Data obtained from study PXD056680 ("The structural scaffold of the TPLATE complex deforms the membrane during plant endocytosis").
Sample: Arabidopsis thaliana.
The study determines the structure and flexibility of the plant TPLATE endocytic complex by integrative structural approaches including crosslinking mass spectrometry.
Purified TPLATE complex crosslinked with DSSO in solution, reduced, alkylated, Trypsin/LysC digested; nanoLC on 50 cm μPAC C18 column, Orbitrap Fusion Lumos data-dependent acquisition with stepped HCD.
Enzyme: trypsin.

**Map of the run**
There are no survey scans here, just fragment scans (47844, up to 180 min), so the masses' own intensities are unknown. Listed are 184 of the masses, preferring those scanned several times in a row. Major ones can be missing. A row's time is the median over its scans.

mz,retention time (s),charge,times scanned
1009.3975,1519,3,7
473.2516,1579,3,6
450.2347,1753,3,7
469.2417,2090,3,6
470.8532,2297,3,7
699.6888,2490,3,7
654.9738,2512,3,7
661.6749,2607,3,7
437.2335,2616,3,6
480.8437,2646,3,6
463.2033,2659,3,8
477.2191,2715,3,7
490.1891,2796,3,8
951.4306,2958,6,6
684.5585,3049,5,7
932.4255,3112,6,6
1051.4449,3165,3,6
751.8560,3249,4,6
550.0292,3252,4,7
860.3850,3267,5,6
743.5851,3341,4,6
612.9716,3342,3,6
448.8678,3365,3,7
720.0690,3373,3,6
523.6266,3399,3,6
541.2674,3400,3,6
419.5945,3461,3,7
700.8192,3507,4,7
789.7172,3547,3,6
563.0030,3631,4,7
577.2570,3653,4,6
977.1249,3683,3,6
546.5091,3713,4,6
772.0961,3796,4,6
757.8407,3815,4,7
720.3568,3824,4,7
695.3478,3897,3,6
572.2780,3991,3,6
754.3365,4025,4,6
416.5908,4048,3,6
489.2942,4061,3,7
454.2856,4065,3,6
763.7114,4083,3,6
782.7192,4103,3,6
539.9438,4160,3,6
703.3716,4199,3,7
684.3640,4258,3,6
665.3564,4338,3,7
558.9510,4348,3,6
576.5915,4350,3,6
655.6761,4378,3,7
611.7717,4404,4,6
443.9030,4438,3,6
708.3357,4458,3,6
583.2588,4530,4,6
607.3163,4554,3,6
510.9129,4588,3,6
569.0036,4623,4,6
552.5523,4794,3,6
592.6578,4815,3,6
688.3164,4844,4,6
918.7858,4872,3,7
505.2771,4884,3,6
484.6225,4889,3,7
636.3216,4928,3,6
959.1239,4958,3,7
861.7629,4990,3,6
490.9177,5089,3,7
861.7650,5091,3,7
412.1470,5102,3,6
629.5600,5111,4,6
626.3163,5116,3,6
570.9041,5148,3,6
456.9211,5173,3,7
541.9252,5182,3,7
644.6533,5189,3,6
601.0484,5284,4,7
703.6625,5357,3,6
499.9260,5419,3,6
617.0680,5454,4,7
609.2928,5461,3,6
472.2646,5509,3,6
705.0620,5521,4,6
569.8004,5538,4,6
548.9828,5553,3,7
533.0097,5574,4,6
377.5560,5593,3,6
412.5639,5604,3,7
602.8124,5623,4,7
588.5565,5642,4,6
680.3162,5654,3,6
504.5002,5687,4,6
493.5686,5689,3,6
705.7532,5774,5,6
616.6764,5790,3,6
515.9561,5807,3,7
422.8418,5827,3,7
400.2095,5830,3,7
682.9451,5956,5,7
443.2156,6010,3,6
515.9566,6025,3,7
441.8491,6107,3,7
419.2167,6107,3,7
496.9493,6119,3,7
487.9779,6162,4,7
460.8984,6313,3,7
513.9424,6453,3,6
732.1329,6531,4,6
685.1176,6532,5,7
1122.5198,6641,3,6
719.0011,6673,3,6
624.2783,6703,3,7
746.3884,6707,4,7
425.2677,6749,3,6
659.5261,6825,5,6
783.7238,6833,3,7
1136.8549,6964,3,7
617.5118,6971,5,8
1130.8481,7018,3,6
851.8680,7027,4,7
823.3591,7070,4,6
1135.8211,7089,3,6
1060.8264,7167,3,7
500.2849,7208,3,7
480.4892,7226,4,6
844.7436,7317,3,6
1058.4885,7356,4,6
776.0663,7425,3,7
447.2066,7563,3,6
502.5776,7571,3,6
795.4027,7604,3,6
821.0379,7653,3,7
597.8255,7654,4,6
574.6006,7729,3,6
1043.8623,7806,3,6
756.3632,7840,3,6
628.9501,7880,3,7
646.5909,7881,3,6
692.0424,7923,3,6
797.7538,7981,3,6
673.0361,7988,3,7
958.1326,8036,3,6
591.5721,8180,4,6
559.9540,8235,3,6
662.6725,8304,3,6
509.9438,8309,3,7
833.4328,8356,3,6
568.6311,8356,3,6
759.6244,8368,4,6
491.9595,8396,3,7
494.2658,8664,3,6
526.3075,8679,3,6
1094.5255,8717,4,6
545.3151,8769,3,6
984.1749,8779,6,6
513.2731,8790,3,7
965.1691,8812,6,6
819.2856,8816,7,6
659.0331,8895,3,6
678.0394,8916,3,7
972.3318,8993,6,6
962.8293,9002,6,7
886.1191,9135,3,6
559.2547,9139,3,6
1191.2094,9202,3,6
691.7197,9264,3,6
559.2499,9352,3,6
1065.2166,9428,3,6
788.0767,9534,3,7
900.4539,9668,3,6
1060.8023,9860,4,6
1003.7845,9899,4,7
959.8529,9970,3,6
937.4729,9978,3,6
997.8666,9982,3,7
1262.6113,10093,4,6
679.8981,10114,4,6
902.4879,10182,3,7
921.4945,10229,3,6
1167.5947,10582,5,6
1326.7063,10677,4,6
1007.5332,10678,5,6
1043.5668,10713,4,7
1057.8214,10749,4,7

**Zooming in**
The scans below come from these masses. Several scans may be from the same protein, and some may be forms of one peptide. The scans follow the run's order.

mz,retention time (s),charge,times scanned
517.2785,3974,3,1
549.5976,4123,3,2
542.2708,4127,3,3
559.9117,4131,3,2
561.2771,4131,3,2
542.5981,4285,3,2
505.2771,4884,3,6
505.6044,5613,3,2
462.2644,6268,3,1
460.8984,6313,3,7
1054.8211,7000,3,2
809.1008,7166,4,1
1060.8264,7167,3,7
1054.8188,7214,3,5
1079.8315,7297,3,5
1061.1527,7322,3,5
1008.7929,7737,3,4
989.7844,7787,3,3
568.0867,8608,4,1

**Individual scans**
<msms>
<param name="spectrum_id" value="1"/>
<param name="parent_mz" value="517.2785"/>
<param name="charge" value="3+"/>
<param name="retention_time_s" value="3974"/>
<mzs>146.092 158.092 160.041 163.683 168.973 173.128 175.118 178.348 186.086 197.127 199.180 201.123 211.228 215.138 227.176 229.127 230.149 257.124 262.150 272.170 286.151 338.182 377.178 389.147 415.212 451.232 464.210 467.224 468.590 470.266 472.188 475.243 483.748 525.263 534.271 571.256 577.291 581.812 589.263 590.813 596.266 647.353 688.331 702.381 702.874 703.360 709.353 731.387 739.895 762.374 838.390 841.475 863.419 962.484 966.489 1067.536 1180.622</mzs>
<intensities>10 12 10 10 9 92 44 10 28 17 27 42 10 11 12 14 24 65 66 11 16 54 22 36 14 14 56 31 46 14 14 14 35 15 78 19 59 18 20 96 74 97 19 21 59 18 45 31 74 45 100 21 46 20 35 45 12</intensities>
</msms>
Marked peaks:
- y1, 175.118
- y2, 338.182
- y3, 467.224
- y4, 596.266
- y5, 709.353
- y6, 838.390
- y7, 966.489
- y7^2, 483.748
- y8, 1067.536
- y8^2, 534.271
- y9, 1180.622
- y9^2, 590.813
- y10^2, 647.353
- y12^2, 739.895
- b3, 257.124
- b8, 841.475
- y1-17, 158.092
- y8-18^2, 525.263
- y9-18^2, 581.812
- y11-18^2, 702.381
- y11-17^2, 702.874
- y12-17^2, 731.387
- a3, 229.127
- internal GQ, 186.086
- internal LT-18, 197.127
- internal LL-28, 199.180
- internal LT, 215.138
- internal LL, 227.176
- internal TK, 230.149
Sequence: AGQLLTKELEEYR
Posterior probability: 99%
From: Protein TPLATE (TPLATE, F4J8D3)

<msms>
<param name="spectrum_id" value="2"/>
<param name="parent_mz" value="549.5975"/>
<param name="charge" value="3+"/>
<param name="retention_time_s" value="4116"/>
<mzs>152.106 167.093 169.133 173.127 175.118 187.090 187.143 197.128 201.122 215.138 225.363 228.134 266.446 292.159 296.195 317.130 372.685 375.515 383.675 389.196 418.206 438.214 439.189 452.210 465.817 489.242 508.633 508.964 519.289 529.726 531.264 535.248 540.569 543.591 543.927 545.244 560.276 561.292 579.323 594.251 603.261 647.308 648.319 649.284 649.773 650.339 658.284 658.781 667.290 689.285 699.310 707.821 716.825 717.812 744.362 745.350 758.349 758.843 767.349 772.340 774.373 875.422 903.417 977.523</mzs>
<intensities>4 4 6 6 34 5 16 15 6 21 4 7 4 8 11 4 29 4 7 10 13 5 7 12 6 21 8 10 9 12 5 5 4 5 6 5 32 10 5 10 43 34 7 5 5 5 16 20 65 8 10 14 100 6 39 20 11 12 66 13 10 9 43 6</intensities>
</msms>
Marked peaks:
- y1, 175.118
- y3, 418.206
- y4, 489.242
- y5, 560.276
- y6, 647.308
- y7, 744.362
- y7^2, 372.685
- y9^2, 529.726
- y10^2, 603.261
- y11^2, 667.290
- y12^2, 716.825
- y13^2, 767.349
- b2, 215.138
- b7, 903.417
- y8-18^2, 439.189
- y10-18^2, 594.251
- y11-18^2, 658.284
- y11-17^2, 658.781
- y12-18^2, 707.821
- y13-18^2, 758.349
- b2-18, 197.128
- b3-18, 296.195
- a2, 187.143
- a7, 875.422
- precursor-18^3, 543.591
- internal TV-28, 173.127
- internal TV, 201.122
- internal VQ, 228.134
- precursor-18^3 M+1, 543.927
Sequence: LTVQFYEPSAAQDR with a sodium ion in place of a proton (+21.982 Da) (unlocalised)
Posterior probability: 90%
From: Protein TPLATE (TPLATE, F4J8D3)

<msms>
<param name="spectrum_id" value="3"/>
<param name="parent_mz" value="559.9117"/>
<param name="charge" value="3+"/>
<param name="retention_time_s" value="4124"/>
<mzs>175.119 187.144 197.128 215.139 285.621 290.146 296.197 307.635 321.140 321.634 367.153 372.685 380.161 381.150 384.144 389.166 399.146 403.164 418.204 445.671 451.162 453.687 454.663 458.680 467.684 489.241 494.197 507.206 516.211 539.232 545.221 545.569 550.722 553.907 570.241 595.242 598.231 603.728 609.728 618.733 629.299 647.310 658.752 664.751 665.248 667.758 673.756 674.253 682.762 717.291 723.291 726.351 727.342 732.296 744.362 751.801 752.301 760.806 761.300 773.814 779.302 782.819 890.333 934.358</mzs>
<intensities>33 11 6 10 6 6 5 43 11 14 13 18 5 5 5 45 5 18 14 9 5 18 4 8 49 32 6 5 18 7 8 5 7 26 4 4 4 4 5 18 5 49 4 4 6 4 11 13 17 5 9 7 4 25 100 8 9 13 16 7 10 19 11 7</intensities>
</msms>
Against scan 2, this peptide measures about 30.94 Da heavier. Recurring here: that scan's b2, y1, y3, y4, y6, y7 and y7^2. Shifted by that mass, divided by the ion's charge: scan 2's b7 to 934.358, y10^2 to 618.733, y11^2 to 682.762, y12^2 to 732.296, y13^2 to 782.819.
Marked peaks:
- y1, 175.119
- y2, 290.146
- y3, 418.204
- y4, 489.241
- y6, 647.310
- y7, 744.362
- y7^2, 372.685
- y10^2, 618.733
- y11^2, 682.762
- y12^2, 732.296
- y13^2, 782.819
- b2, 215.139
- b7, 934.358
- y6-18, 629.299
- y7-18, 726.351
- y7-17, 727.342
- y10-18^2, 609.728
- y11-18^2, 673.756
- y12-18^2, 723.291
- y13-18^2, 773.814
- b2-18, 197.128
- b3-18, 296.197
- a2, 187.144
- precursor-18^3, 553.907
- y11-18^2 M+1, 674.253
Sequence: LTVQFYEPSAAQDR + an iron(III) ion in place of three protons (+52.911 Da) (site open)
Posterior probability: 90%
From: Protein TPLATE (TPLATE, F4J8D3)

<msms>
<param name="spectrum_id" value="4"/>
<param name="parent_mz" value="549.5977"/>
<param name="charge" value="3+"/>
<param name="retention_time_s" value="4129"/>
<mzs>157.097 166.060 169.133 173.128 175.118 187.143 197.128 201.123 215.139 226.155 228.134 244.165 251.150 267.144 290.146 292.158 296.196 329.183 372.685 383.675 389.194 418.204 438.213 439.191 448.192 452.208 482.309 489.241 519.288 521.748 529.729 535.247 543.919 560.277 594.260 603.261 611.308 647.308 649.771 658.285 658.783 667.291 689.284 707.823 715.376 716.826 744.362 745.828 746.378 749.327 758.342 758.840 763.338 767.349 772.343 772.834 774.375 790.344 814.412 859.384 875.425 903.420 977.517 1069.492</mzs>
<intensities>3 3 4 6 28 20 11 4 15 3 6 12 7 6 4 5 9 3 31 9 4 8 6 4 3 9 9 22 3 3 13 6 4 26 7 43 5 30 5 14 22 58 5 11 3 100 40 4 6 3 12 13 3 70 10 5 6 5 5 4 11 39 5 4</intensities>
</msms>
Same precursor as scan 2 and at about the same time. Shared peaks include that scan's y6, y7, y7^2, y9^2, y10^2, y11^2, y12^2 and y13^2.
Marked peaks:
- y1, 175.118
- y2, 290.146
- y3, 418.204
- y4, 489.241
- y5, 560.277
- y6, 647.308
- y7, 744.362
- y7^2, 372.685
- y8^2, 448.192
- y9^2, 529.729
- y10^2, 603.261
- y11^2, 667.291
- y12^2, 716.826
- y13^2, 767.349
- b2, 215.139
- b7, 903.420
- y8-18^2, 439.191
- y10-18^2, 594.260
- y11-18^2, 658.285
- y11-17^2, 658.783
- y12-18^2, 707.823
- y13-18^2, 758.342
- y13-17^2, 758.840
- b2-18, 197.128
- b3-18, 296.196
- b9-18, 1069.492
- a2, 187.143
- a7, 875.425
- precursor-17^3, 543.919
- internal TV-28, 173.128
- internal TV, 201.123
- internal VQ, 228.134
- internal TVQ, 329.183
Sequence: LTVQFYEPSAAQDR, carrying a sodium ion in place of a proton (+21.982 Da) at an undetermined site
Posterior probability: 90%
From: Protein TPLATE (TPLATE, F4J8D3)

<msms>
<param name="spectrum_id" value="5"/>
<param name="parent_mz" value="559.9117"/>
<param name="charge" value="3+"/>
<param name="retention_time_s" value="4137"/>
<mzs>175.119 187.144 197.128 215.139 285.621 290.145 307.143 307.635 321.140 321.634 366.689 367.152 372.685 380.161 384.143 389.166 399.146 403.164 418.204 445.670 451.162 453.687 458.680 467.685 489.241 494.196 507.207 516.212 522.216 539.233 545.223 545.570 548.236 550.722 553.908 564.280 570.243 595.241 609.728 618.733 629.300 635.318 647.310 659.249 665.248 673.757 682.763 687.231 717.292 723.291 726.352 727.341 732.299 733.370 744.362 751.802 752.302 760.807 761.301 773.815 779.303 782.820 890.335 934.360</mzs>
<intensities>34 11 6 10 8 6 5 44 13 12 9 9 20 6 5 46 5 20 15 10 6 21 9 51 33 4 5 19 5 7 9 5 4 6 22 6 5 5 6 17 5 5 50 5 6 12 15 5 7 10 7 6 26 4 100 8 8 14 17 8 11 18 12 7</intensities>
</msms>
The same precursor as scan 3 and at about the same time. The peaks in common include that scan's y4, y6, y7, y7^2, y10^2, y11^2, y12^2 and y13^2.
Marked peaks:
- y1, 175.119
- y2, 290.145
- y3, 418.204
- y4, 489.241
- y6, 647.310
- y7, 744.362
- y7^2, 372.685
- y10^2, 618.733
- y11^2, 682.763
- y12^2, 732.299
- y13^2, 782.820
- y13^3, 522.216
- b2, 215.139
- b7, 934.360
- y6-18, 629.300
- y7-18, 726.352
- y7-17, 727.341
- y10-18^2, 609.728
- y11-18^2, 673.757
- y12-18^2, 723.291
- y13-18^2, 773.815
- b2-18, 197.128
- a2, 187.144
- precursor-18^3, 553.908
Sequence: LTVQFYEPSAAQDR, carrying an iron(III) ion in place of three protons (+52.911 Da) at an undetermined site
Posterior probability: 90%
From: Protein TPLATE (TPLATE, F4J8D3)

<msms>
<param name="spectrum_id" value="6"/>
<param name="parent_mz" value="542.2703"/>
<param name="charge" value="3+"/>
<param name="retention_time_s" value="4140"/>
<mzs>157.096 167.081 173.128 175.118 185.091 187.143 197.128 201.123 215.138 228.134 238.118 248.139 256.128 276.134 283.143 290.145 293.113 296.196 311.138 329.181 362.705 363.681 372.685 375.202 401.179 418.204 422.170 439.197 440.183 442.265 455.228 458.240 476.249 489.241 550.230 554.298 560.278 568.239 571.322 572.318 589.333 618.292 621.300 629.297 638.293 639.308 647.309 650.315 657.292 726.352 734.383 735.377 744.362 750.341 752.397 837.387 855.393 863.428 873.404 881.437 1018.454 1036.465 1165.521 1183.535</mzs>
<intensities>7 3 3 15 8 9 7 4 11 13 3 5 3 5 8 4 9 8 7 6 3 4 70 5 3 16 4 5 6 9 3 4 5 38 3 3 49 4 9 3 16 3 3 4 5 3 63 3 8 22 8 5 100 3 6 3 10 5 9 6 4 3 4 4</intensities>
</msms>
Relative to scan 2, this peptide measures about 21.98 Da lighter. Recurring here: scan 2's b2, y1, y3, y4, y5, y6, y7 and y7^2. Moved by the same mass: scan 2's b7 to 881.437.
Marked peaks:
- y1, 175.118
- y2, 290.145
- y3, 418.204
- y4, 489.241
- y5, 560.278
- y6, 647.309
- y7, 744.362
- y7^2, 372.685
- y8, 873.404
- y9, 1036.465
- y10, 1183.535
- b2, 215.138
- b4, 442.265
- b5, 589.333
- b6, 752.397
- b7, 881.437
- y3-17, 401.179
- y6-18, 629.297
- y7-18, 726.352
- y7-18^2, 363.681
- y8-18, 855.393
- y9-18, 1018.454
- y10-18, 1165.521
- b2-18, 197.128
- b3-18, 296.196
- b5-18, 571.322
- b6-18, 734.383
- b6-17, 735.377
- b7-18, 863.428
- a2, 187.143
- internal PS-28, 157.096
- internal PS-18, 167.081
- internal TV-28, 173.128
- internal PS, 185.091
- internal TV, 201.123
- internal VQ, 228.134
- internal PSA-18, 238.118
- internal QF-28, 248.139
- internal PSA, 256.128
- internal QF, 276.134
- internal FY-28, 283.143
- internal YE, 293.113
- internal FY, 311.138
- internal TVQ, 329.181
- internal VQF, 375.202
- internal FYE-18, 422.170
- internal QFY, 439.197
- internal FYE, 440.183
- internal TVQF, 476.249
- internal QFYE, 568.239
Sequence: LTVQFYEPSAAQDR
Posterior probability: 99%
From: Protein TPLATE (TPLATE, F4J8D3)

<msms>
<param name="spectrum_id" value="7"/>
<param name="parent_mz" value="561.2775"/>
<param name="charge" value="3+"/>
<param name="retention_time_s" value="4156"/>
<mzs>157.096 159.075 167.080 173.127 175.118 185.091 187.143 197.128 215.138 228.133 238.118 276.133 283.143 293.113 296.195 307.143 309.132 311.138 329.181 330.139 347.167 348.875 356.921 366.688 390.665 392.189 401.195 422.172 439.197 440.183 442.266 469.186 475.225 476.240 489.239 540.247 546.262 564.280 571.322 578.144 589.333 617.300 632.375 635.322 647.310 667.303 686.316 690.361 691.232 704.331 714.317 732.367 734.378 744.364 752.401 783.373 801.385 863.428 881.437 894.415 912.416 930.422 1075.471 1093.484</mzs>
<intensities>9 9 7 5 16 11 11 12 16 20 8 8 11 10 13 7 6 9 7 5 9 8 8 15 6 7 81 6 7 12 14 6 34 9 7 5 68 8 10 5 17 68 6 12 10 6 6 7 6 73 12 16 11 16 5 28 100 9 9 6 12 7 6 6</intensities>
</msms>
Compared with scan 6, the neutral mass is about 57.02 Da heavier. The peaks in common include that scan's b2, b4, b5, b6, b7 and y1. Moved by the same mass: scan 6's y2 to 347.167, y3 to 475.225, y4 to 546.262, y5 to 617.300, y6 to 704.331.
Marked peaks:
- y1, 175.118
- y2, 347.167
- y3, 475.225
- y3^2, 238.118
- y4, 546.262
- y5, 617.300
- y6, 704.331
- y7, 801.385
- y7^2, 401.195
- y8, 930.422
- y9, 1093.484
- b2, 215.138
- b4, 442.266
- b5, 589.333
- b6, 752.401
- b7, 881.437
- y2-17, 330.139
- y6-18, 686.316
- y7-18, 783.373
- y7-18^2, 392.189
- y8-18, 912.416
- y9-18, 1075.471
- b2-18, 197.128
- b3-18, 296.195
- b5-18, 571.322
- b6-18, 734.378
- b7-18, 863.428
- a2, 187.143
- internal PS-28, 157.096
- internal SA, 159.075
- internal PS-18, 167.080
- internal PS, 185.091
- internal VQ, 228.133
- internal QF, 276.133
- internal FY-28, 283.143
- internal YE, 293.113
- internal FY, 311.138
- internal TVQ, 329.181
- internal FYE-18, 422.172
- internal QFY, 439.197
- internal FYE, 440.183
Sequence: LTVQFYEPSAAQD(cam)R
Posterior probability: 90%
From: Protein TPLATE (TPLATE, F4J8D3)

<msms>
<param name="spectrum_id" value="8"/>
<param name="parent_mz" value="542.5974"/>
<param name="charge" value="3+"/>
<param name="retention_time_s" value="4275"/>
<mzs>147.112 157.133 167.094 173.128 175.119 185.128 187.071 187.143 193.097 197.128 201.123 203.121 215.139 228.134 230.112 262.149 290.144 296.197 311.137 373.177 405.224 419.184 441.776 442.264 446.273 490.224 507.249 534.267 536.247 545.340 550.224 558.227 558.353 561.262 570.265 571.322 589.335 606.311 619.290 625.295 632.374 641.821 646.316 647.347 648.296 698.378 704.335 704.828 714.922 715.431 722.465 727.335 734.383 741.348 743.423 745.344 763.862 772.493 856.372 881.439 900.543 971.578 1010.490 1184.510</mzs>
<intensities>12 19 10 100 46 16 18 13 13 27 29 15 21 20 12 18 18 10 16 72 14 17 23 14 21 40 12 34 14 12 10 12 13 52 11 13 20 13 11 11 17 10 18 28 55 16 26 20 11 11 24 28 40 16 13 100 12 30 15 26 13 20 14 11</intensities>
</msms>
Compared with scan 6, this peptide measures about 0.98 Da heavier. The peaks in common include that scan's b2, b4, b5, b7, y1 and y2. Moved by the same mass: that scan's y3 to 419.184, y4 to 490.224, y5 to 561.262, y6 to 648.296, y7 to 745.344.
Marked peaks:
- y1, 175.119
- y2, 290.144
- y3, 419.184
- y4, 490.224
- y5, 561.262
- y6, 648.296
- y7, 745.344
- y7^2, 373.177
- y10, 1184.510
- b2, 215.139
- b4, 442.264
- b5, 589.335
- b7, 881.439
- y7-18, 727.335
- y8-18, 856.372
- b2-18, 197.128
- b3-18, 296.197
- b5-18, 571.322
- b6-18, 734.383
- a2, 187.143
- internal TV-28, 173.128
- internal TV, 201.123
- internal VQ, 228.134
- internal SAA, 230.112
- internal FY, 311.137
Sequence: LTVQFYEPSAAQ(deam)DR
Posterior probability: 99%
From: Protein TPLATE (TPLATE, F4J8D3)

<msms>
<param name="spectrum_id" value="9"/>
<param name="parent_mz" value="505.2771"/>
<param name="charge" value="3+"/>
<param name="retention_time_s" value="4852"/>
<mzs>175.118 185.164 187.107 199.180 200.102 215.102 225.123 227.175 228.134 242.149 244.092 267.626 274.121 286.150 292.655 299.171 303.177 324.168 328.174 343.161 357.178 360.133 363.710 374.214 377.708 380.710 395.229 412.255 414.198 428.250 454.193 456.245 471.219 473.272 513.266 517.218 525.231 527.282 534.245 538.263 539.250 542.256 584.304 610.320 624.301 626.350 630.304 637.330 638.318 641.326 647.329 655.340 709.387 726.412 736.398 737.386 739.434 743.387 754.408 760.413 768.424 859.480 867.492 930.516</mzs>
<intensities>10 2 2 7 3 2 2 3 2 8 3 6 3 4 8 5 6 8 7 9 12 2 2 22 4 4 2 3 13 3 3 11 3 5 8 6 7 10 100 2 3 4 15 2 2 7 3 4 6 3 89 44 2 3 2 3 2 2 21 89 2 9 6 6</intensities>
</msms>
Marked peaks:
- y1, 175.118
- y2, 303.177
- y3, 374.214
- y4, 534.245
- y4^2, 267.626
- y5, 647.329
- y5^2, 324.168
- y6, 760.413
- y6^2, 380.710
- y7, 859.480
- y8, 930.516
- b2, 242.149
- b3, 357.178
- b4, 456.245
- b5, 584.304
- b6, 655.340
- b7, 754.408
- b8, 867.492
- y2-17, 286.150
- y4-17, 517.218
- y5-17, 630.304
- y6-17, 743.387
- b2-17, 225.123
- b6-18, 637.330
- b6-17, 638.318
- b7-18, 736.398
- b7-17, 737.386
- a4, 428.250
- a7, 726.412
- internal DV-28, 187.107
- internal LL-28, 199.180
- internal QA, 200.102
- internal DV, 215.102
- internal LL, 227.175
- internal VQ, 228.134
- internal QD, 244.092
- internal LC(cam), 274.121
- internal VQA, 299.171
- internal QDV, 343.161
- internal C(cam)AQ, 360.133
- internal QAVL, 412.255
- internal DVQA, 414.198
- internal QDVQ, 471.219
Sequence: LQDVQAVLLC(cam)AQR
Posterior probability: 99%
From: Protein TPLATE (TPLATE, F4J8D3)

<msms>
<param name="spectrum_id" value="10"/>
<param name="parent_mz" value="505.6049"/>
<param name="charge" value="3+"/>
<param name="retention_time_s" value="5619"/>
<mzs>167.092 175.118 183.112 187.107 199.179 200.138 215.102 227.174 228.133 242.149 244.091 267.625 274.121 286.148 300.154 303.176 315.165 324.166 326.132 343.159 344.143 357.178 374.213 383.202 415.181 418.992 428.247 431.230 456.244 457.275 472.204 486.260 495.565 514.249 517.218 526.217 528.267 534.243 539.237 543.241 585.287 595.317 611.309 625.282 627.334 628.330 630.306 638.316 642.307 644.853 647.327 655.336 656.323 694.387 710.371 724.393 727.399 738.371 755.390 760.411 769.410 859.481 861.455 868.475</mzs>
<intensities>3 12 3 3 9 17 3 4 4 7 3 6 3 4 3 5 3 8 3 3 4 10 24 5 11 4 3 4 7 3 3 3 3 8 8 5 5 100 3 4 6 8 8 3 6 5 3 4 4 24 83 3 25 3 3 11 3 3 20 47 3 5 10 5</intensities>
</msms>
Compared with scan 9, this peptide measures about 0.98 Da heavier. Recurring here: scan 9's y2, y3, y4, y4^2, y5, y5^2, y6 and y7. Moved by the same mass: scan 9's b5 to 585.287, b6 to 656.323, b7 to 755.390, b8 to 868.475.
Marked peaks:
- y1, 175.118
- y2, 303.176
- y3, 374.213
- y4, 534.243
- y4^2, 267.625
- y5, 647.327
- y5^2, 324.166
- y6, 760.411
- y7, 859.481
- b2, 242.149
- b3, 357.178
- b4, 456.244
- b5, 585.287
- b6, 656.323
- b7, 755.390
- b8, 868.475
- y2-17, 286.148
- y4-17, 517.218
- y5-17, 630.306
- y11-18^2, 628.330
- b6-18, 638.316
- b7-17, 738.371
- a4, 428.247
- a7, 727.399
- internal DV-28, 187.107
- internal LL-28, 199.179
- internal DV, 215.102
- internal LL, 227.174
- internal QD, 244.091
- internal LC(cam), 274.121
- internal VQ(deam)A, 300.154
- internal QDV, 343.159
- internal DVQ(deam), 344.143
- internal DVQ(deam)A, 415.181
- internal QDVQ(deam), 472.204
Sequence: LQDVQ(deam)AVLLC(cam)AQR
Posterior probability: 99%
From: Protein TPLATE (TPLATE, F4J8D3)

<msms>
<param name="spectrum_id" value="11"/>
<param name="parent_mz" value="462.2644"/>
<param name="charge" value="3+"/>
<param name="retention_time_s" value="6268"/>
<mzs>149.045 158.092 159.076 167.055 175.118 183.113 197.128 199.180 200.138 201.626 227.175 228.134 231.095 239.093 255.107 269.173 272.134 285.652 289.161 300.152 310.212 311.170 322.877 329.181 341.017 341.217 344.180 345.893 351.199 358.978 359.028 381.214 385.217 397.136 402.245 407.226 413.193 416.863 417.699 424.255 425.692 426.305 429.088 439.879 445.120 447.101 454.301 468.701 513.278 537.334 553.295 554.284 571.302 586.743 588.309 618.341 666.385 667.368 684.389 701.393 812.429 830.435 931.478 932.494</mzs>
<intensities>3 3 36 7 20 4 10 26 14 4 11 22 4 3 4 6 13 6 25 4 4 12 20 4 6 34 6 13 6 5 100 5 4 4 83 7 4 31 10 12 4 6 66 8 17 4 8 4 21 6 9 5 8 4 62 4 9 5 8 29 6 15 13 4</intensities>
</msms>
Marked peaks:
- y1, 175.118
- y2, 289.161
- y3, 402.245
- y3^2, 201.626
- y4, 588.309
- y5, 701.393
- y5^2, 351.199
- y6, 830.435
- y7, 931.478
- b2, 227.175
- b3, 341.217
- b4, 454.301
- b6, 684.389
- y1-17, 158.092
- y2-17, 272.134
- y3-17, 385.217
- y4-18^2, 285.652
- y6-18, 812.429
- b5-18, 537.334
- b6-18, 666.385
- b6-17, 667.368
- a2, 199.180
- a4, 426.305
- internal IN-28, 200.138
- internal IN, 228.134
- internal TE, 231.095
- internal LE(cam), 300.152
- internal NLT-18, 311.170
- internal NLT, 329.181
- internal LTE, 344.180
Sequence: IINLTELE(cam)LNR
Posterior probability: 90%
From: Protein TPLATE (TPLATE, F4J8D3)

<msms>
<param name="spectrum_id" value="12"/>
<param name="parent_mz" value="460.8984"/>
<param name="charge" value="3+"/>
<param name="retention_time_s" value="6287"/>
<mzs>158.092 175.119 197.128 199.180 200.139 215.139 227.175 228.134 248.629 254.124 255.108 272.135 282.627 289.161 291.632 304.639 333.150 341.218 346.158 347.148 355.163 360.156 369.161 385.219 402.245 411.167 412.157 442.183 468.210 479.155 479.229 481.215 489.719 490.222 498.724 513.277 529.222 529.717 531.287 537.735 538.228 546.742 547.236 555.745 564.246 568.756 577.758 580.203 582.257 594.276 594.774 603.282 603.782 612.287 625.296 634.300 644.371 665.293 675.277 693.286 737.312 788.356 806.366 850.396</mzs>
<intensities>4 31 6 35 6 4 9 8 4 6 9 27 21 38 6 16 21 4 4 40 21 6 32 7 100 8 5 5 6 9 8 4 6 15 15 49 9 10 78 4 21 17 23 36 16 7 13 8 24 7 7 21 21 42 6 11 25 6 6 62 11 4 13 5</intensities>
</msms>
Relative to scan 11, the neutral mass is about 4.10 Da lighter. The peaks in common include that scan's b2, b3, y1, y2 and y3.
Marked peaks:
- y1, 175.119
- y2, 289.161
- y3, 402.245
- y4, 531.287
- y5, 644.371
- y9^2, 577.758
- y10^2, 634.300
- b2, 227.175
- b3, 341.218
- y1-17, 158.092
- y2-17, 272.135
- y3-17, 385.219
- y4-18, 513.277
- y10-18^2, 625.296
- a2, 199.180
- internal LT-18, 197.128
- internal IN-28, 200.139
- internal LT, 215.139
- internal IN, 228.134
Sequence: IINLTELELNR plus an iron(III) ion in place of three protons (+52.911 Da), site not determined
Posterior probability: 90%
From: Protein TPLATE (TPLATE, F4J8D3)

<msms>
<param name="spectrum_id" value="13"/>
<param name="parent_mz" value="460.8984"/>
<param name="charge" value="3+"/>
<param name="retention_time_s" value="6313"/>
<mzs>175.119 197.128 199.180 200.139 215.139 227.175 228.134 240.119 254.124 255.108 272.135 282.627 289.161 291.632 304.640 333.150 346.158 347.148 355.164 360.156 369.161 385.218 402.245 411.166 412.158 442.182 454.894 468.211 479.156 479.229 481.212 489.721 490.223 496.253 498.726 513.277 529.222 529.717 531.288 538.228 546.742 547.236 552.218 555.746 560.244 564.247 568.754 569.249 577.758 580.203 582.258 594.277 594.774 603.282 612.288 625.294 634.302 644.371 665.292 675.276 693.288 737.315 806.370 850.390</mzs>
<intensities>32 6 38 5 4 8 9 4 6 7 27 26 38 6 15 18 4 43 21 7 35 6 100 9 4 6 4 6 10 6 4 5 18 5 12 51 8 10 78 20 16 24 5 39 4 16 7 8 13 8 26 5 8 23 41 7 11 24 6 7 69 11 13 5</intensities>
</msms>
The same precursor as scan 12 and at about the same time. Recurring here: that scan's b2, y1, y2, y3, y4, y5 and y9^2.
Marked peaks:
- y1, 175.119
- y2, 289.161
- y3, 402.245
- y4, 531.288
- y5, 644.371
- y9^2, 577.758
- b2, 227.175
- b7, 850.390
- y2-17, 272.135
- y3-17, 385.218
- y4-18, 513.277
- y9-18^2, 568.754
- y10-18^2, 625.294
- a2, 199.180
- precursor-18^3, 454.894
- internal LT-18, 197.128
- internal IN-28, 200.139
- internal LT, 215.139
- internal IN, 228.134
Sequence: IINLTELELNR plus an iron(III) ion in place of three protons (+52.911 Da), site not determined
Posterior probability: 90%
From: Protein TPLATE (TPLATE, F4J8D3)

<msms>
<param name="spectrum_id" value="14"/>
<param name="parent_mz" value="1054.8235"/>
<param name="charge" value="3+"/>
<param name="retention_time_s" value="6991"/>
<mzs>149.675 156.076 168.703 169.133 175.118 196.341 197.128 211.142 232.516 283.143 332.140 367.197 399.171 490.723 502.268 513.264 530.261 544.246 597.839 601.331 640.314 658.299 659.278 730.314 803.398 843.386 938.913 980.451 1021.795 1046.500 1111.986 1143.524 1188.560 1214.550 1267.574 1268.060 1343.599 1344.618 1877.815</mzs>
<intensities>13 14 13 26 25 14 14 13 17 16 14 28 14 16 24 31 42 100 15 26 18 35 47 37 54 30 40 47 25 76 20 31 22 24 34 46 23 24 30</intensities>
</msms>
Marked peaks:
- y1, 175.118
- y5, 544.246
- y6, 659.278
- y7, 730.314
- y8, 843.386
- y9, 980.451
- y9^2, 490.723
- y10, 1143.524
- y11, 1214.550
- y12, 1343.599
- y16^2, 938.913
- y20^2, 1111.986
- y23^2, 1267.574
- y28^3, 1021.795
- b2, 197.128
- y3-18^2, 156.076
- a2, 169.133
- internal PL, 211.142
- internal PPTA, 367.197
- internal PPTAY, 530.261
Sequence: VPPTAYPLTGSSDPC(cam)YIEAYHLADTND(-h2o)GR
Posterior probability: 25%
Close rivals: VPPTAYPLTGSSDPC(cam)YIEAYHLADT(-h2o)NDGR (10%)
The doubt is over which residue is modified.
From: Protein TPLATE (TPLATE, F4J8D3), if the peptide is right

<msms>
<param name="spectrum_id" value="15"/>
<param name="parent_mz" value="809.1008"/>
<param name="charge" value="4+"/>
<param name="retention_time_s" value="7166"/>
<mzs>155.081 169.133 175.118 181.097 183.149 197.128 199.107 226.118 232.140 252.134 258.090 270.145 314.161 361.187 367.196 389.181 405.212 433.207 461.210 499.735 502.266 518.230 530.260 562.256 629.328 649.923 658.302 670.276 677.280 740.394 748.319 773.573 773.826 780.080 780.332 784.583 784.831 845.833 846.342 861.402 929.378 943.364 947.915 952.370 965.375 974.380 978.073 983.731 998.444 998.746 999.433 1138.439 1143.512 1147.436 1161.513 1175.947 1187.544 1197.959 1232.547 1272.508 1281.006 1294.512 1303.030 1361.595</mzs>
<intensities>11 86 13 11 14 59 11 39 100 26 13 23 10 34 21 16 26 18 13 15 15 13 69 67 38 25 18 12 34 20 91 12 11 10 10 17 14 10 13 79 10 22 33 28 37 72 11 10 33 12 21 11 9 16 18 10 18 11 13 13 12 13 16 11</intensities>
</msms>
Marked peaks: no assignments
Sequence: no reliable match

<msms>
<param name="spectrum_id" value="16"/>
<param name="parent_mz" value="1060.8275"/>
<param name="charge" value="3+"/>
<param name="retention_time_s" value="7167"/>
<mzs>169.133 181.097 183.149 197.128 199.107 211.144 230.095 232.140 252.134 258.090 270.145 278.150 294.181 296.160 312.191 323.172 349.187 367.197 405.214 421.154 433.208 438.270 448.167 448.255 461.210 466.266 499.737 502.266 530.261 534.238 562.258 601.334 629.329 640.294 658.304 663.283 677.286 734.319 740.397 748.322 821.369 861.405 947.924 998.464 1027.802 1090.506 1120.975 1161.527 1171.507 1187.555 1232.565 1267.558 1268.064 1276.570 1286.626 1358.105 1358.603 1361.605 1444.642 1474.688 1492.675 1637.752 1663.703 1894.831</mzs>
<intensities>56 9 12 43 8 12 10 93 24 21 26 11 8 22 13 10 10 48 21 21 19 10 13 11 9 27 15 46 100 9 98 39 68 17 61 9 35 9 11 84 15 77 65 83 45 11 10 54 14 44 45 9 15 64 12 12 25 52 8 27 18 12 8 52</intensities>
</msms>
Marked peaks:
- y2, 232.140
- y4, 461.210
- y5, 562.258
- y6, 677.286
- y7, 748.322
- y8, 861.405
- y9, 998.464
- y9^2, 499.737
- y10, 1161.527
- y11, 1232.565
- y12, 1361.605
- y13, 1474.688
- y14, 1637.752
- y16, 1894.831
- y16^2, 947.924
- y20^2, 1120.975
- y21^2, 1171.507
- y23^2, 1276.570
- y24^2, 1358.105
- y27^2, 1492.675
- y28^3, 1027.802
- b2, 197.128
- b3, 294.181
- b5, 466.266
- b6, 629.329
- b13, 1286.626
- y23-18^2, 1267.558
- y23-17^2, 1268.064
- b5-18, 448.255
- a2, 169.133
- a5, 438.270
- a6, 601.334
- internal PT-18, 181.097
- internal PL-28, 183.149
- internal PT, 199.107
- internal PL, 211.144
- internal PC(cam)-28, 230.095
- internal PTA-18, 252.134
- internal PC(cam), 258.090
- internal PTA, 270.145
- internal PPT-18, 278.150
- internal PPT, 296.160
- internal PLT, 312.191
- internal PPTA, 367.197
- internal PC(cam)Y, 421.154
- internal PTAY, 433.208
- internal PPTAY, 530.261
- internal PC(cam)YI, 534.238
- internal PC(cam)YIE, 663.283
- internal PC(cam)YIEA, 734.319
- y24^2 M+1, 1358.603
Sequence: VPPTAYPLTGSSDPC(cam)YIEAYHLADTNDGR
Posterior probability: 99%
From: Protein TPLATE (TPLATE, F4J8D3)

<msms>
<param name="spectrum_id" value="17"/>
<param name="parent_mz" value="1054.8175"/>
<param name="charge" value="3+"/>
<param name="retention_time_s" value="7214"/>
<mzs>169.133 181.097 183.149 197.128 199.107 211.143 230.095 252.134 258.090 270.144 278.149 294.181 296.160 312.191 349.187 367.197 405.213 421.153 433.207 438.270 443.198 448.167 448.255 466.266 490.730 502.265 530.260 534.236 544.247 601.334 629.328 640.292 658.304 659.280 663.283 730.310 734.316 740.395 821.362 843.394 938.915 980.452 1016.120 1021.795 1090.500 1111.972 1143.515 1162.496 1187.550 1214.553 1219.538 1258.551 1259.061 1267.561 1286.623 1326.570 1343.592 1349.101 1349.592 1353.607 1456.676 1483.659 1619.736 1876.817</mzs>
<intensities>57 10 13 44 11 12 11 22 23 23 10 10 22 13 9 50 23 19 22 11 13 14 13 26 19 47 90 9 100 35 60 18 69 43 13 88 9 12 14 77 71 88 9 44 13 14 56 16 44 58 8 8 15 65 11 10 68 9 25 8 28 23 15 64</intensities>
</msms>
Against scan 16, this peptide measures about 18.03 Da lighter. Recurring here: scan 16's b2, b3, b5, b6 and b13. Shifted by that mass, divided by the ion's charge: scan 16's y7 to 730.310, y8 to 843.394, y9 to 980.452, y9^2 to 490.730, y10 to 1143.515.
Marked peaks:
- y4, 443.198
- y5, 544.247
- y7, 730.310
- y8, 843.394
- y9, 980.452
- y9^2, 490.730
- y10, 1143.515
- y11, 1214.553
- y12, 1343.592
- y13, 1456.676
- y14, 1619.736
- y16, 1876.817
- y16^2, 938.915
- y20^2, 1111.972
- y21^2, 1162.496
- y23^2, 1267.561
- y24^2, 1349.101
- y27^2, 1483.659
- y28^3, 1021.795
- b2, 197.128
- b3, 294.181
- b5, 466.266
- b6, 629.328
- b13, 1286.623
- y12-17, 1326.570
- y23-18^2, 1258.551
- y23-17^2, 1259.061
- b5-18, 448.255
- a2, 169.133
- a5, 438.270
- a6, 601.334
- internal PT-18, 181.097
- internal PL-28, 183.149
- internal PT, 199.107
- internal PL, 211.143
- internal PC(cam)-28, 230.095
- internal PTA-18, 252.134
- internal PC(cam), 258.090
- internal PTA, 270.144
- internal PPT-18, 278.149
- internal PPT, 296.160
- internal PLT, 312.191
- internal PPTA, 367.197
- internal PC(cam)Y, 421.153
- internal PTAY, 433.207
- internal PPTAY, 530.260
- internal PC(cam)YI, 534.236
- internal PC(cam)YIE, 663.283
- internal PC(cam)YIEA, 734.316
- y24^2 M+1, 1349.592
Sequence: VPPTAYPLTGSSDPC(cam)YIEAYHLADTND(-h2o)GR
Posterior probability: 80%
From: Protein TPLATE (TPLATE, F4J8D3), if the peptide is right

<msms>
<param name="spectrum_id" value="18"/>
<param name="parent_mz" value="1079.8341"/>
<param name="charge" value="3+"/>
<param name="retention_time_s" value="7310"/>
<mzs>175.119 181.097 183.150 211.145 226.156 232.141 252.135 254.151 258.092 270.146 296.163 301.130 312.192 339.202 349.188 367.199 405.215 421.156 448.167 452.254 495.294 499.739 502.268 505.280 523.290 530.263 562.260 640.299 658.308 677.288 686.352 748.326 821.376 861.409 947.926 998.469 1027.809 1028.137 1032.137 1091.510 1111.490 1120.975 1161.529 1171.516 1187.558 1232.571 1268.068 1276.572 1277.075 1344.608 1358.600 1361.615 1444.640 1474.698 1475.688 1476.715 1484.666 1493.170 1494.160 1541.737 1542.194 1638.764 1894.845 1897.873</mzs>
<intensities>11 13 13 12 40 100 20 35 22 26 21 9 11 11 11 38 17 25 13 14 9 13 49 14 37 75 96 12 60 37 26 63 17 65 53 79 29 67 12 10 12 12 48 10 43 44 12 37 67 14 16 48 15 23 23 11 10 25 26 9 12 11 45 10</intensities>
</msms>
Against scan 16, this peptide measures about 57.02 Da heavier. The peaks in common include that scan's y12, y13, y16, y16^2, y20^2, y21^2, y23^2 and y28^3. Moved by the same mass: scan 16's b2 to 254.151, b5 to 523.290, b6 to 686.352.
Marked peaks:
- y1, 175.119
- y2, 232.141
- y5, 562.260
- y6, 677.288
- y7, 748.326
- y8, 861.409
- y9, 998.469
- y9^2, 499.739
- y10, 1161.529
- y11, 1232.571
- y12, 1361.615
- y13, 1474.698
- y16, 1894.845
- y16^2, 947.926
- y20^2, 1120.975
- y21^2, 1171.516
- y23^2, 1276.572
- y28^3, 1027.809
- b2, 254.151
- b4, 452.254
- b5, 523.290
- b6, 686.352
- y23-17^2, 1268.068
- b5-18, 505.280
- a2, 226.156
- a5, 495.294
- internal PL-28, 183.150
- internal PL, 211.145
- internal PTA-18, 252.135
- internal PC(cam), 258.092
- internal PTA, 270.146
- internal PPT, 296.163
- internal YH, 301.130
- internal PLT, 312.192
- internal PPTA, 367.199
- internal PC(cam)Y, 421.156
- internal PPTAY, 530.263
- y28^3 M+1, 1028.137
- y23^2 M+1, 1277.075
Sequence: (cam)-VPPTAYPLTGSSDPC(cam)YIEAYHLADTNDGR
Posterior probability: 70%
From: Protein TPLATE (TPLATE, F4J8D3), if the peptide is right

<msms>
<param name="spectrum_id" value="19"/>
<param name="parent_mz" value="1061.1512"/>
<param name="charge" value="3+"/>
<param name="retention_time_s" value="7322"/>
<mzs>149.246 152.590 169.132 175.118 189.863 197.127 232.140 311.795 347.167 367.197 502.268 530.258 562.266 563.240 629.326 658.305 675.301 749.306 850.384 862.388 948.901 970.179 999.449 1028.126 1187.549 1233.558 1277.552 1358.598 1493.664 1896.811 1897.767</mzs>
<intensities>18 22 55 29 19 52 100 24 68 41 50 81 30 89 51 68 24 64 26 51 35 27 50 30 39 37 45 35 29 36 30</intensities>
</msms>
Compared with scan 16, this peptide measures about 0.97 Da heavier. Shared peaks include scan 16's b2, b6 and y2. Moved by the same mass: scan 16's y5 to 563.240, y7 to 749.306, y8 to 862.388, y9 to 999.449, y11 to 1233.558.
Marked peaks:
- y1, 175.118
- y2, 232.140
- y3, 347.167
- y5, 563.240
- y7, 749.306
- y8, 862.388
- y9, 999.449
- y11, 1233.558
- y24^2, 1358.598
- y28^3, 1028.126
- b2, 197.127
- b6, 629.326
- a2, 169.132
- internal PPTA, 367.197
- internal PPTAY, 530.258
Sequence: VPPTAYPLTGSSDPC(cam)YIEAYHLADTN(deam)DGR
Posterior probability: 90%
From: Protein TPLATE (TPLATE, F4J8D3)

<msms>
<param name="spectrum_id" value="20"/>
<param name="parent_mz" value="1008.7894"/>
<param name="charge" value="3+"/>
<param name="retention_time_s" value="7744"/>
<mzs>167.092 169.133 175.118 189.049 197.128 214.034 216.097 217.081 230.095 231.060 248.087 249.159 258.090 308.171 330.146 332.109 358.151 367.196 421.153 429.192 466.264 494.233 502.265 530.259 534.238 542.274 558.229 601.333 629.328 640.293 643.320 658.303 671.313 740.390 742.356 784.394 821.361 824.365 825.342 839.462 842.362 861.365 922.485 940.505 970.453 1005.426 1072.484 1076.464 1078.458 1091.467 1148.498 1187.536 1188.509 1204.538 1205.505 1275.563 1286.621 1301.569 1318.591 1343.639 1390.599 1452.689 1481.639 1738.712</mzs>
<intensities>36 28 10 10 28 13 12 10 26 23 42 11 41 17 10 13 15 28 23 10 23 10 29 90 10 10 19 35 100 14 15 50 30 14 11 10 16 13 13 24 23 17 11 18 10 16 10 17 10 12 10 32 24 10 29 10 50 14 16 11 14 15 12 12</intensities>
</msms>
Against scan 16, the neutral mass is about 156.11 Da lighter. The peaks in common include that scan's b2, b5, b6 and b13. Shifted by that mass: that scan's y9 to 842.362 (y8 here), y10 to 1005.426 (y9 here), y11 to 1076.464 (y10 here), y12 to 1205.505 (y11 here), y13 to 1318.591 (y12 here).
Marked peaks:
- y8, 842.362
- y9, 1005.426
- y10, 1076.464
- y11, 1205.505
- y12, 1318.591
- y13, 1481.639
- b2, 197.128
- b5, 466.264
- b6, 629.328
- b8, 839.462
- b9, 940.505
- b13, 1286.621
- y8-17, 825.342
- y12-17, 1301.569
- y15-17^2, 861.365
- a2, 169.133
- a6, 601.333
- internal PPTA, 367.196
- internal PC(cam)Y, 421.153
- internal PPTAY, 530.259
- internal PC(cam)YI, 534.238
Sequence: VPPTAYPLTGSSDPC(cam)YIEAYHLADTNDG
Posterior probability: 90%
From: Protein TPLATE (TPLATE, F4J8D3)

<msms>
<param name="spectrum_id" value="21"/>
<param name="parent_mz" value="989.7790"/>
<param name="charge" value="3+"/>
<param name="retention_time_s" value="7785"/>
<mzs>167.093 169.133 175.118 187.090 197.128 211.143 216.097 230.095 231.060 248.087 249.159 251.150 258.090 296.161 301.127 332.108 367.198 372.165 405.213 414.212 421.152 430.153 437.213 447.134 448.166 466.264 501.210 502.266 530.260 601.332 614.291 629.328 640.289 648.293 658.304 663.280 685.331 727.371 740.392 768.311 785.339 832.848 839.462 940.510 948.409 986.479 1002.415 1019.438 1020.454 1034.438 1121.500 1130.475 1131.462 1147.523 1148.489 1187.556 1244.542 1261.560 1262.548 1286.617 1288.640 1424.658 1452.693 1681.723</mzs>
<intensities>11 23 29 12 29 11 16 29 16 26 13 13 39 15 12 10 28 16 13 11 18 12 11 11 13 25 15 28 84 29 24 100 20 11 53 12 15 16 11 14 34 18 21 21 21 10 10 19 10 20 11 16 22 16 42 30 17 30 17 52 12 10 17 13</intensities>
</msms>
Compared with scan 20, the neutral mass is about 57.03 Da lighter. Shared peaks include scan 20's b2, b5, b6, b8, b9 and b13. Moved by the same mass: that scan's y8 to 785.339 (y7 here), y9 to 948.409 (y8 here), y10 to 1019.438 (y9 here), y11 to 1148.489 (y10 here), y12 to 1261.560 (y11 here).
Marked peaks:
- y2, 248.087
- y6, 648.293
- y7, 785.339
- y8, 948.409
- y9, 1019.438
- y10, 1148.489
- y11, 1261.560
- y14, 1681.723
- y20^2, 1121.500
- b2, 197.128
- b5, 466.264
- b6, 629.328
- b8, 839.462
- b9, 940.510
- b13, 1286.617
- y2-17, 231.060
- y3-17, 332.108
- y4-17, 447.134
- y7-17, 768.311
- y9-17, 1002.415
- y9-18^2, 501.210
- y10-18, 1130.475
- y10-17, 1131.462
- y11-17, 1244.542
- y14-17^2, 832.848
- a2, 169.133
- a6, 601.332
- internal PL, 211.143
- internal TN, 216.097
- internal PC(cam)-28, 230.095
- internal HL, 251.150
- internal PC(cam), 258.090
- internal PPT, 296.161
- internal YH, 301.127
- internal PPTA, 367.198
- internal AYH, 372.165
- internal YHL, 414.212
- internal PC(cam)Y, 421.152
- internal HLAD, 437.213
- internal PPTAY, 530.260
- internal PC(cam)YIE, 663.280
Sequence: VPPTAYPLTGSSDPC(cam)YIEAYHLADTND
Posterior probability: 99%
From: Protein TPLATE (TPLATE, F4J8D3)

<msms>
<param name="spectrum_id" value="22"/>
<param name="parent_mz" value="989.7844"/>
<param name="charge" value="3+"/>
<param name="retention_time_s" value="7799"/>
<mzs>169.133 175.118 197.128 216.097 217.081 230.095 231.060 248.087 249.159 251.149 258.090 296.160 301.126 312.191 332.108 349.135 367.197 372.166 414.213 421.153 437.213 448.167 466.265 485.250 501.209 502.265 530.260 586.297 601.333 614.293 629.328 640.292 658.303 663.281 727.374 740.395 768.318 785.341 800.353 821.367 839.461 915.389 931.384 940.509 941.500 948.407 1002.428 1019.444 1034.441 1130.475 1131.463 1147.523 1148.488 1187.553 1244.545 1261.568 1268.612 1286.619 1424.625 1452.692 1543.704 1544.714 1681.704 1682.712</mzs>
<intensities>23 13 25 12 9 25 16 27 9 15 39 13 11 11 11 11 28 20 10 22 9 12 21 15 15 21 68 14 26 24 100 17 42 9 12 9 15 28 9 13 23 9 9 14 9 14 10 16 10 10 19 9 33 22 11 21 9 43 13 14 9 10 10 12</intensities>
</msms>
The same precursor as scan 21 and at about the same time. The peaks in common include that scan's b13, y2, y7, y8, y9, y10, y11 and y14.
Marked peaks:
- y2, 248.087
- y3, 349.135
- y7, 785.341
- y8, 948.407
- y9, 1019.444
- y10, 1148.488
- y11, 1261.568
- y12, 1424.625
- y14, 1681.704
- b2, 197.128
- b5, 466.265
- b6, 629.328
- b8, 839.461
- b9, 940.509
- b13, 1286.619
- b15, 1543.704
- y2-17, 231.060
- y3-17, 332.108
- y7-17, 768.318
- y8-17, 931.384
- y10-18, 1130.475
- y10-17, 1131.463
- y11-17, 1244.545
- b13-18, 1268.612
- a2, 169.133
- a6, 601.333
- internal TN, 216.097
- internal DT, 217.081
- internal PC(cam)-28, 230.095
- internal HL, 251.149
- internal PC(cam), 258.090
- internal PPT, 296.160
- internal YH, 301.126
- internal PLT, 312.191
- internal PPTA, 367.197
- internal AYH, 372.166
- internal YHL, 414.213
- internal PC(cam)Y, 421.153
- internal HLAD, 437.213
- internal AYHL, 485.250
- internal EAYH, 501.209
- internal PPTAY, 530.260
- internal PC(cam)YIE, 663.281
- b15 M+1, 1544.714
- y14 M+1, 1682.712
Sequence: VPPTAYPLTGSSDPC(cam)YIEAYHLADTND
Posterior probability: 99%
From: Protein TPLATE (TPLATE, F4J8D3)

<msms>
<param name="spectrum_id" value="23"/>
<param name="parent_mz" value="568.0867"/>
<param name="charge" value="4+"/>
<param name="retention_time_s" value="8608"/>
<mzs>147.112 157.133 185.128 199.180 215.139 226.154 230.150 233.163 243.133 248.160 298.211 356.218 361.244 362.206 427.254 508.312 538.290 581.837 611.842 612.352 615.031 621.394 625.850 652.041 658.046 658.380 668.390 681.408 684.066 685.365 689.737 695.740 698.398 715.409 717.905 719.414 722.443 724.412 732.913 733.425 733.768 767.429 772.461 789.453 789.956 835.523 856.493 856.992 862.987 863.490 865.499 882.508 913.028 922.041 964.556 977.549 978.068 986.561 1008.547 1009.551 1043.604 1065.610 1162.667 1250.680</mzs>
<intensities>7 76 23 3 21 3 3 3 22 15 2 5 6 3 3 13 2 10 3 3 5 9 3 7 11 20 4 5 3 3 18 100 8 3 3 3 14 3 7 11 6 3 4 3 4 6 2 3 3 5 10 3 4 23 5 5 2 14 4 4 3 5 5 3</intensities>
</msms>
Marked peaks:
- y1, 147.112
- y2, 248.160
- y3, 361.244
- y4, 508.312
- y5, 621.394
- y6, 722.443
- y7, 835.523
- y8, 964.556
- y9, 1065.610
- y10, 1162.667
- y10^2, 581.837
- y13^2, 772.461
- y14^2, 865.499
- y15^2, 922.041
- y15^3, 615.031
- y16^2, 986.561
- y16^3, 658.046
- y17^3, 695.740
- y18^3, 733.425
- b2, 185.128
- b3, 298.211
- b4, 427.254
- b7, 882.508
- b12^2, 717.905
- y2-18, 230.150
- y14-18^2, 856.493
- y14-17^2, 856.992
- y15-18^2, 913.028
- y16-18^2, 977.549
- a2, 157.133
- internal LT, 215.139
- internal PK, 226.154
- internal LE, 243.133
- internal ILE, 356.218
- internal TLF, 362.206
- y16^3 M+1, 658.380
Sequence: AILELWRPKPTELTLFLTK
Posterior probability: 99%
From: Protein TPLATE (TPLATE, F4J8D3)

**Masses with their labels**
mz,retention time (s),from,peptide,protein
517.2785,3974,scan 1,AGQLLTKELEEYR,TPLATE
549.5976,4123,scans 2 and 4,"LTVQFYEPSAAQDR and a sodium ion in place of a proton (+21.982 Da), position not fixed by the fragments",TPLATE
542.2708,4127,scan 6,LTVQFYEPSAAQDR,TPLATE
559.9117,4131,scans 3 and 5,"LTVQFYEPSAAQDR, carrying an iron(III) ion in place of three protons (+52.911 Da) at an undetermined site",TPLATE
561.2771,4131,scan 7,LTVQFYEPSAAQD(cam)R,TPLATE
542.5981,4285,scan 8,LTVQFYEPSAAQ(deam)DR,TPLATE
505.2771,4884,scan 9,LQDVQAVLLC(cam)AQR,TPLATE
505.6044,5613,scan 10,LQDVQ(deam)AVLLC(cam)AQR,TPLATE
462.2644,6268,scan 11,IINLTELE(cam)LNR,TPLATE
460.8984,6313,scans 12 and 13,"IINLTELELNR plus an iron(III) ion in place of three protons (+52.911 Da), site not determined",TPLATE
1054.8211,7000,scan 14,VPPTAYPLTGSSDPC(cam)YIEAYHLADTND(-h2o)GR (only a guess),"TPLATE, if the peptide is right"
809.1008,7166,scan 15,unknown,-
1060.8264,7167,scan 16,VPPTAYPLTGSSDPC(cam)YIEAYHLADTNDGR,TPLATE
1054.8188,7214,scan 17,VPPTAYPLTGSSDPC(cam)YIEAYHLADTND(-h2o)GR (uncertain),"TPLATE, if the peptide is right"
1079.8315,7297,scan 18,(cam)-VPPTAYPLTGSSDPC(cam)YIEAYHLADTNDGR (uncertain),"TPLATE, if the peptide is right"
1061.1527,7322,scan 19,VPPTAYPLTGSSDPC(cam)YIEAYHLADTN(deam)DGR,TPLATE
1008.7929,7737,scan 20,VPPTAYPLTGSSDPC(cam)YIEAYHLADTNDG,TPLATE
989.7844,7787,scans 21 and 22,VPPTAYPLTGSSDPC(cam)YIEAYHLADTND,TPLATE
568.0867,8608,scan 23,AILELWRPKPTELTLFLTK,TPLATE

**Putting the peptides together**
- Scans 1, 2, 3, 4, 5, 6, 7, 8, 9, 10, 11, 12, 13, 16, 19, 20, 21, 22 and 23: 8 peptides of Protein TPLATE (TPLATE, F4J8D3). These scans cover residues 636-648, 656-668, 716-729, 738-756, 765-793 and 800-810 of its 1176 residues. Scans 14, 17 and 18 may belong here too.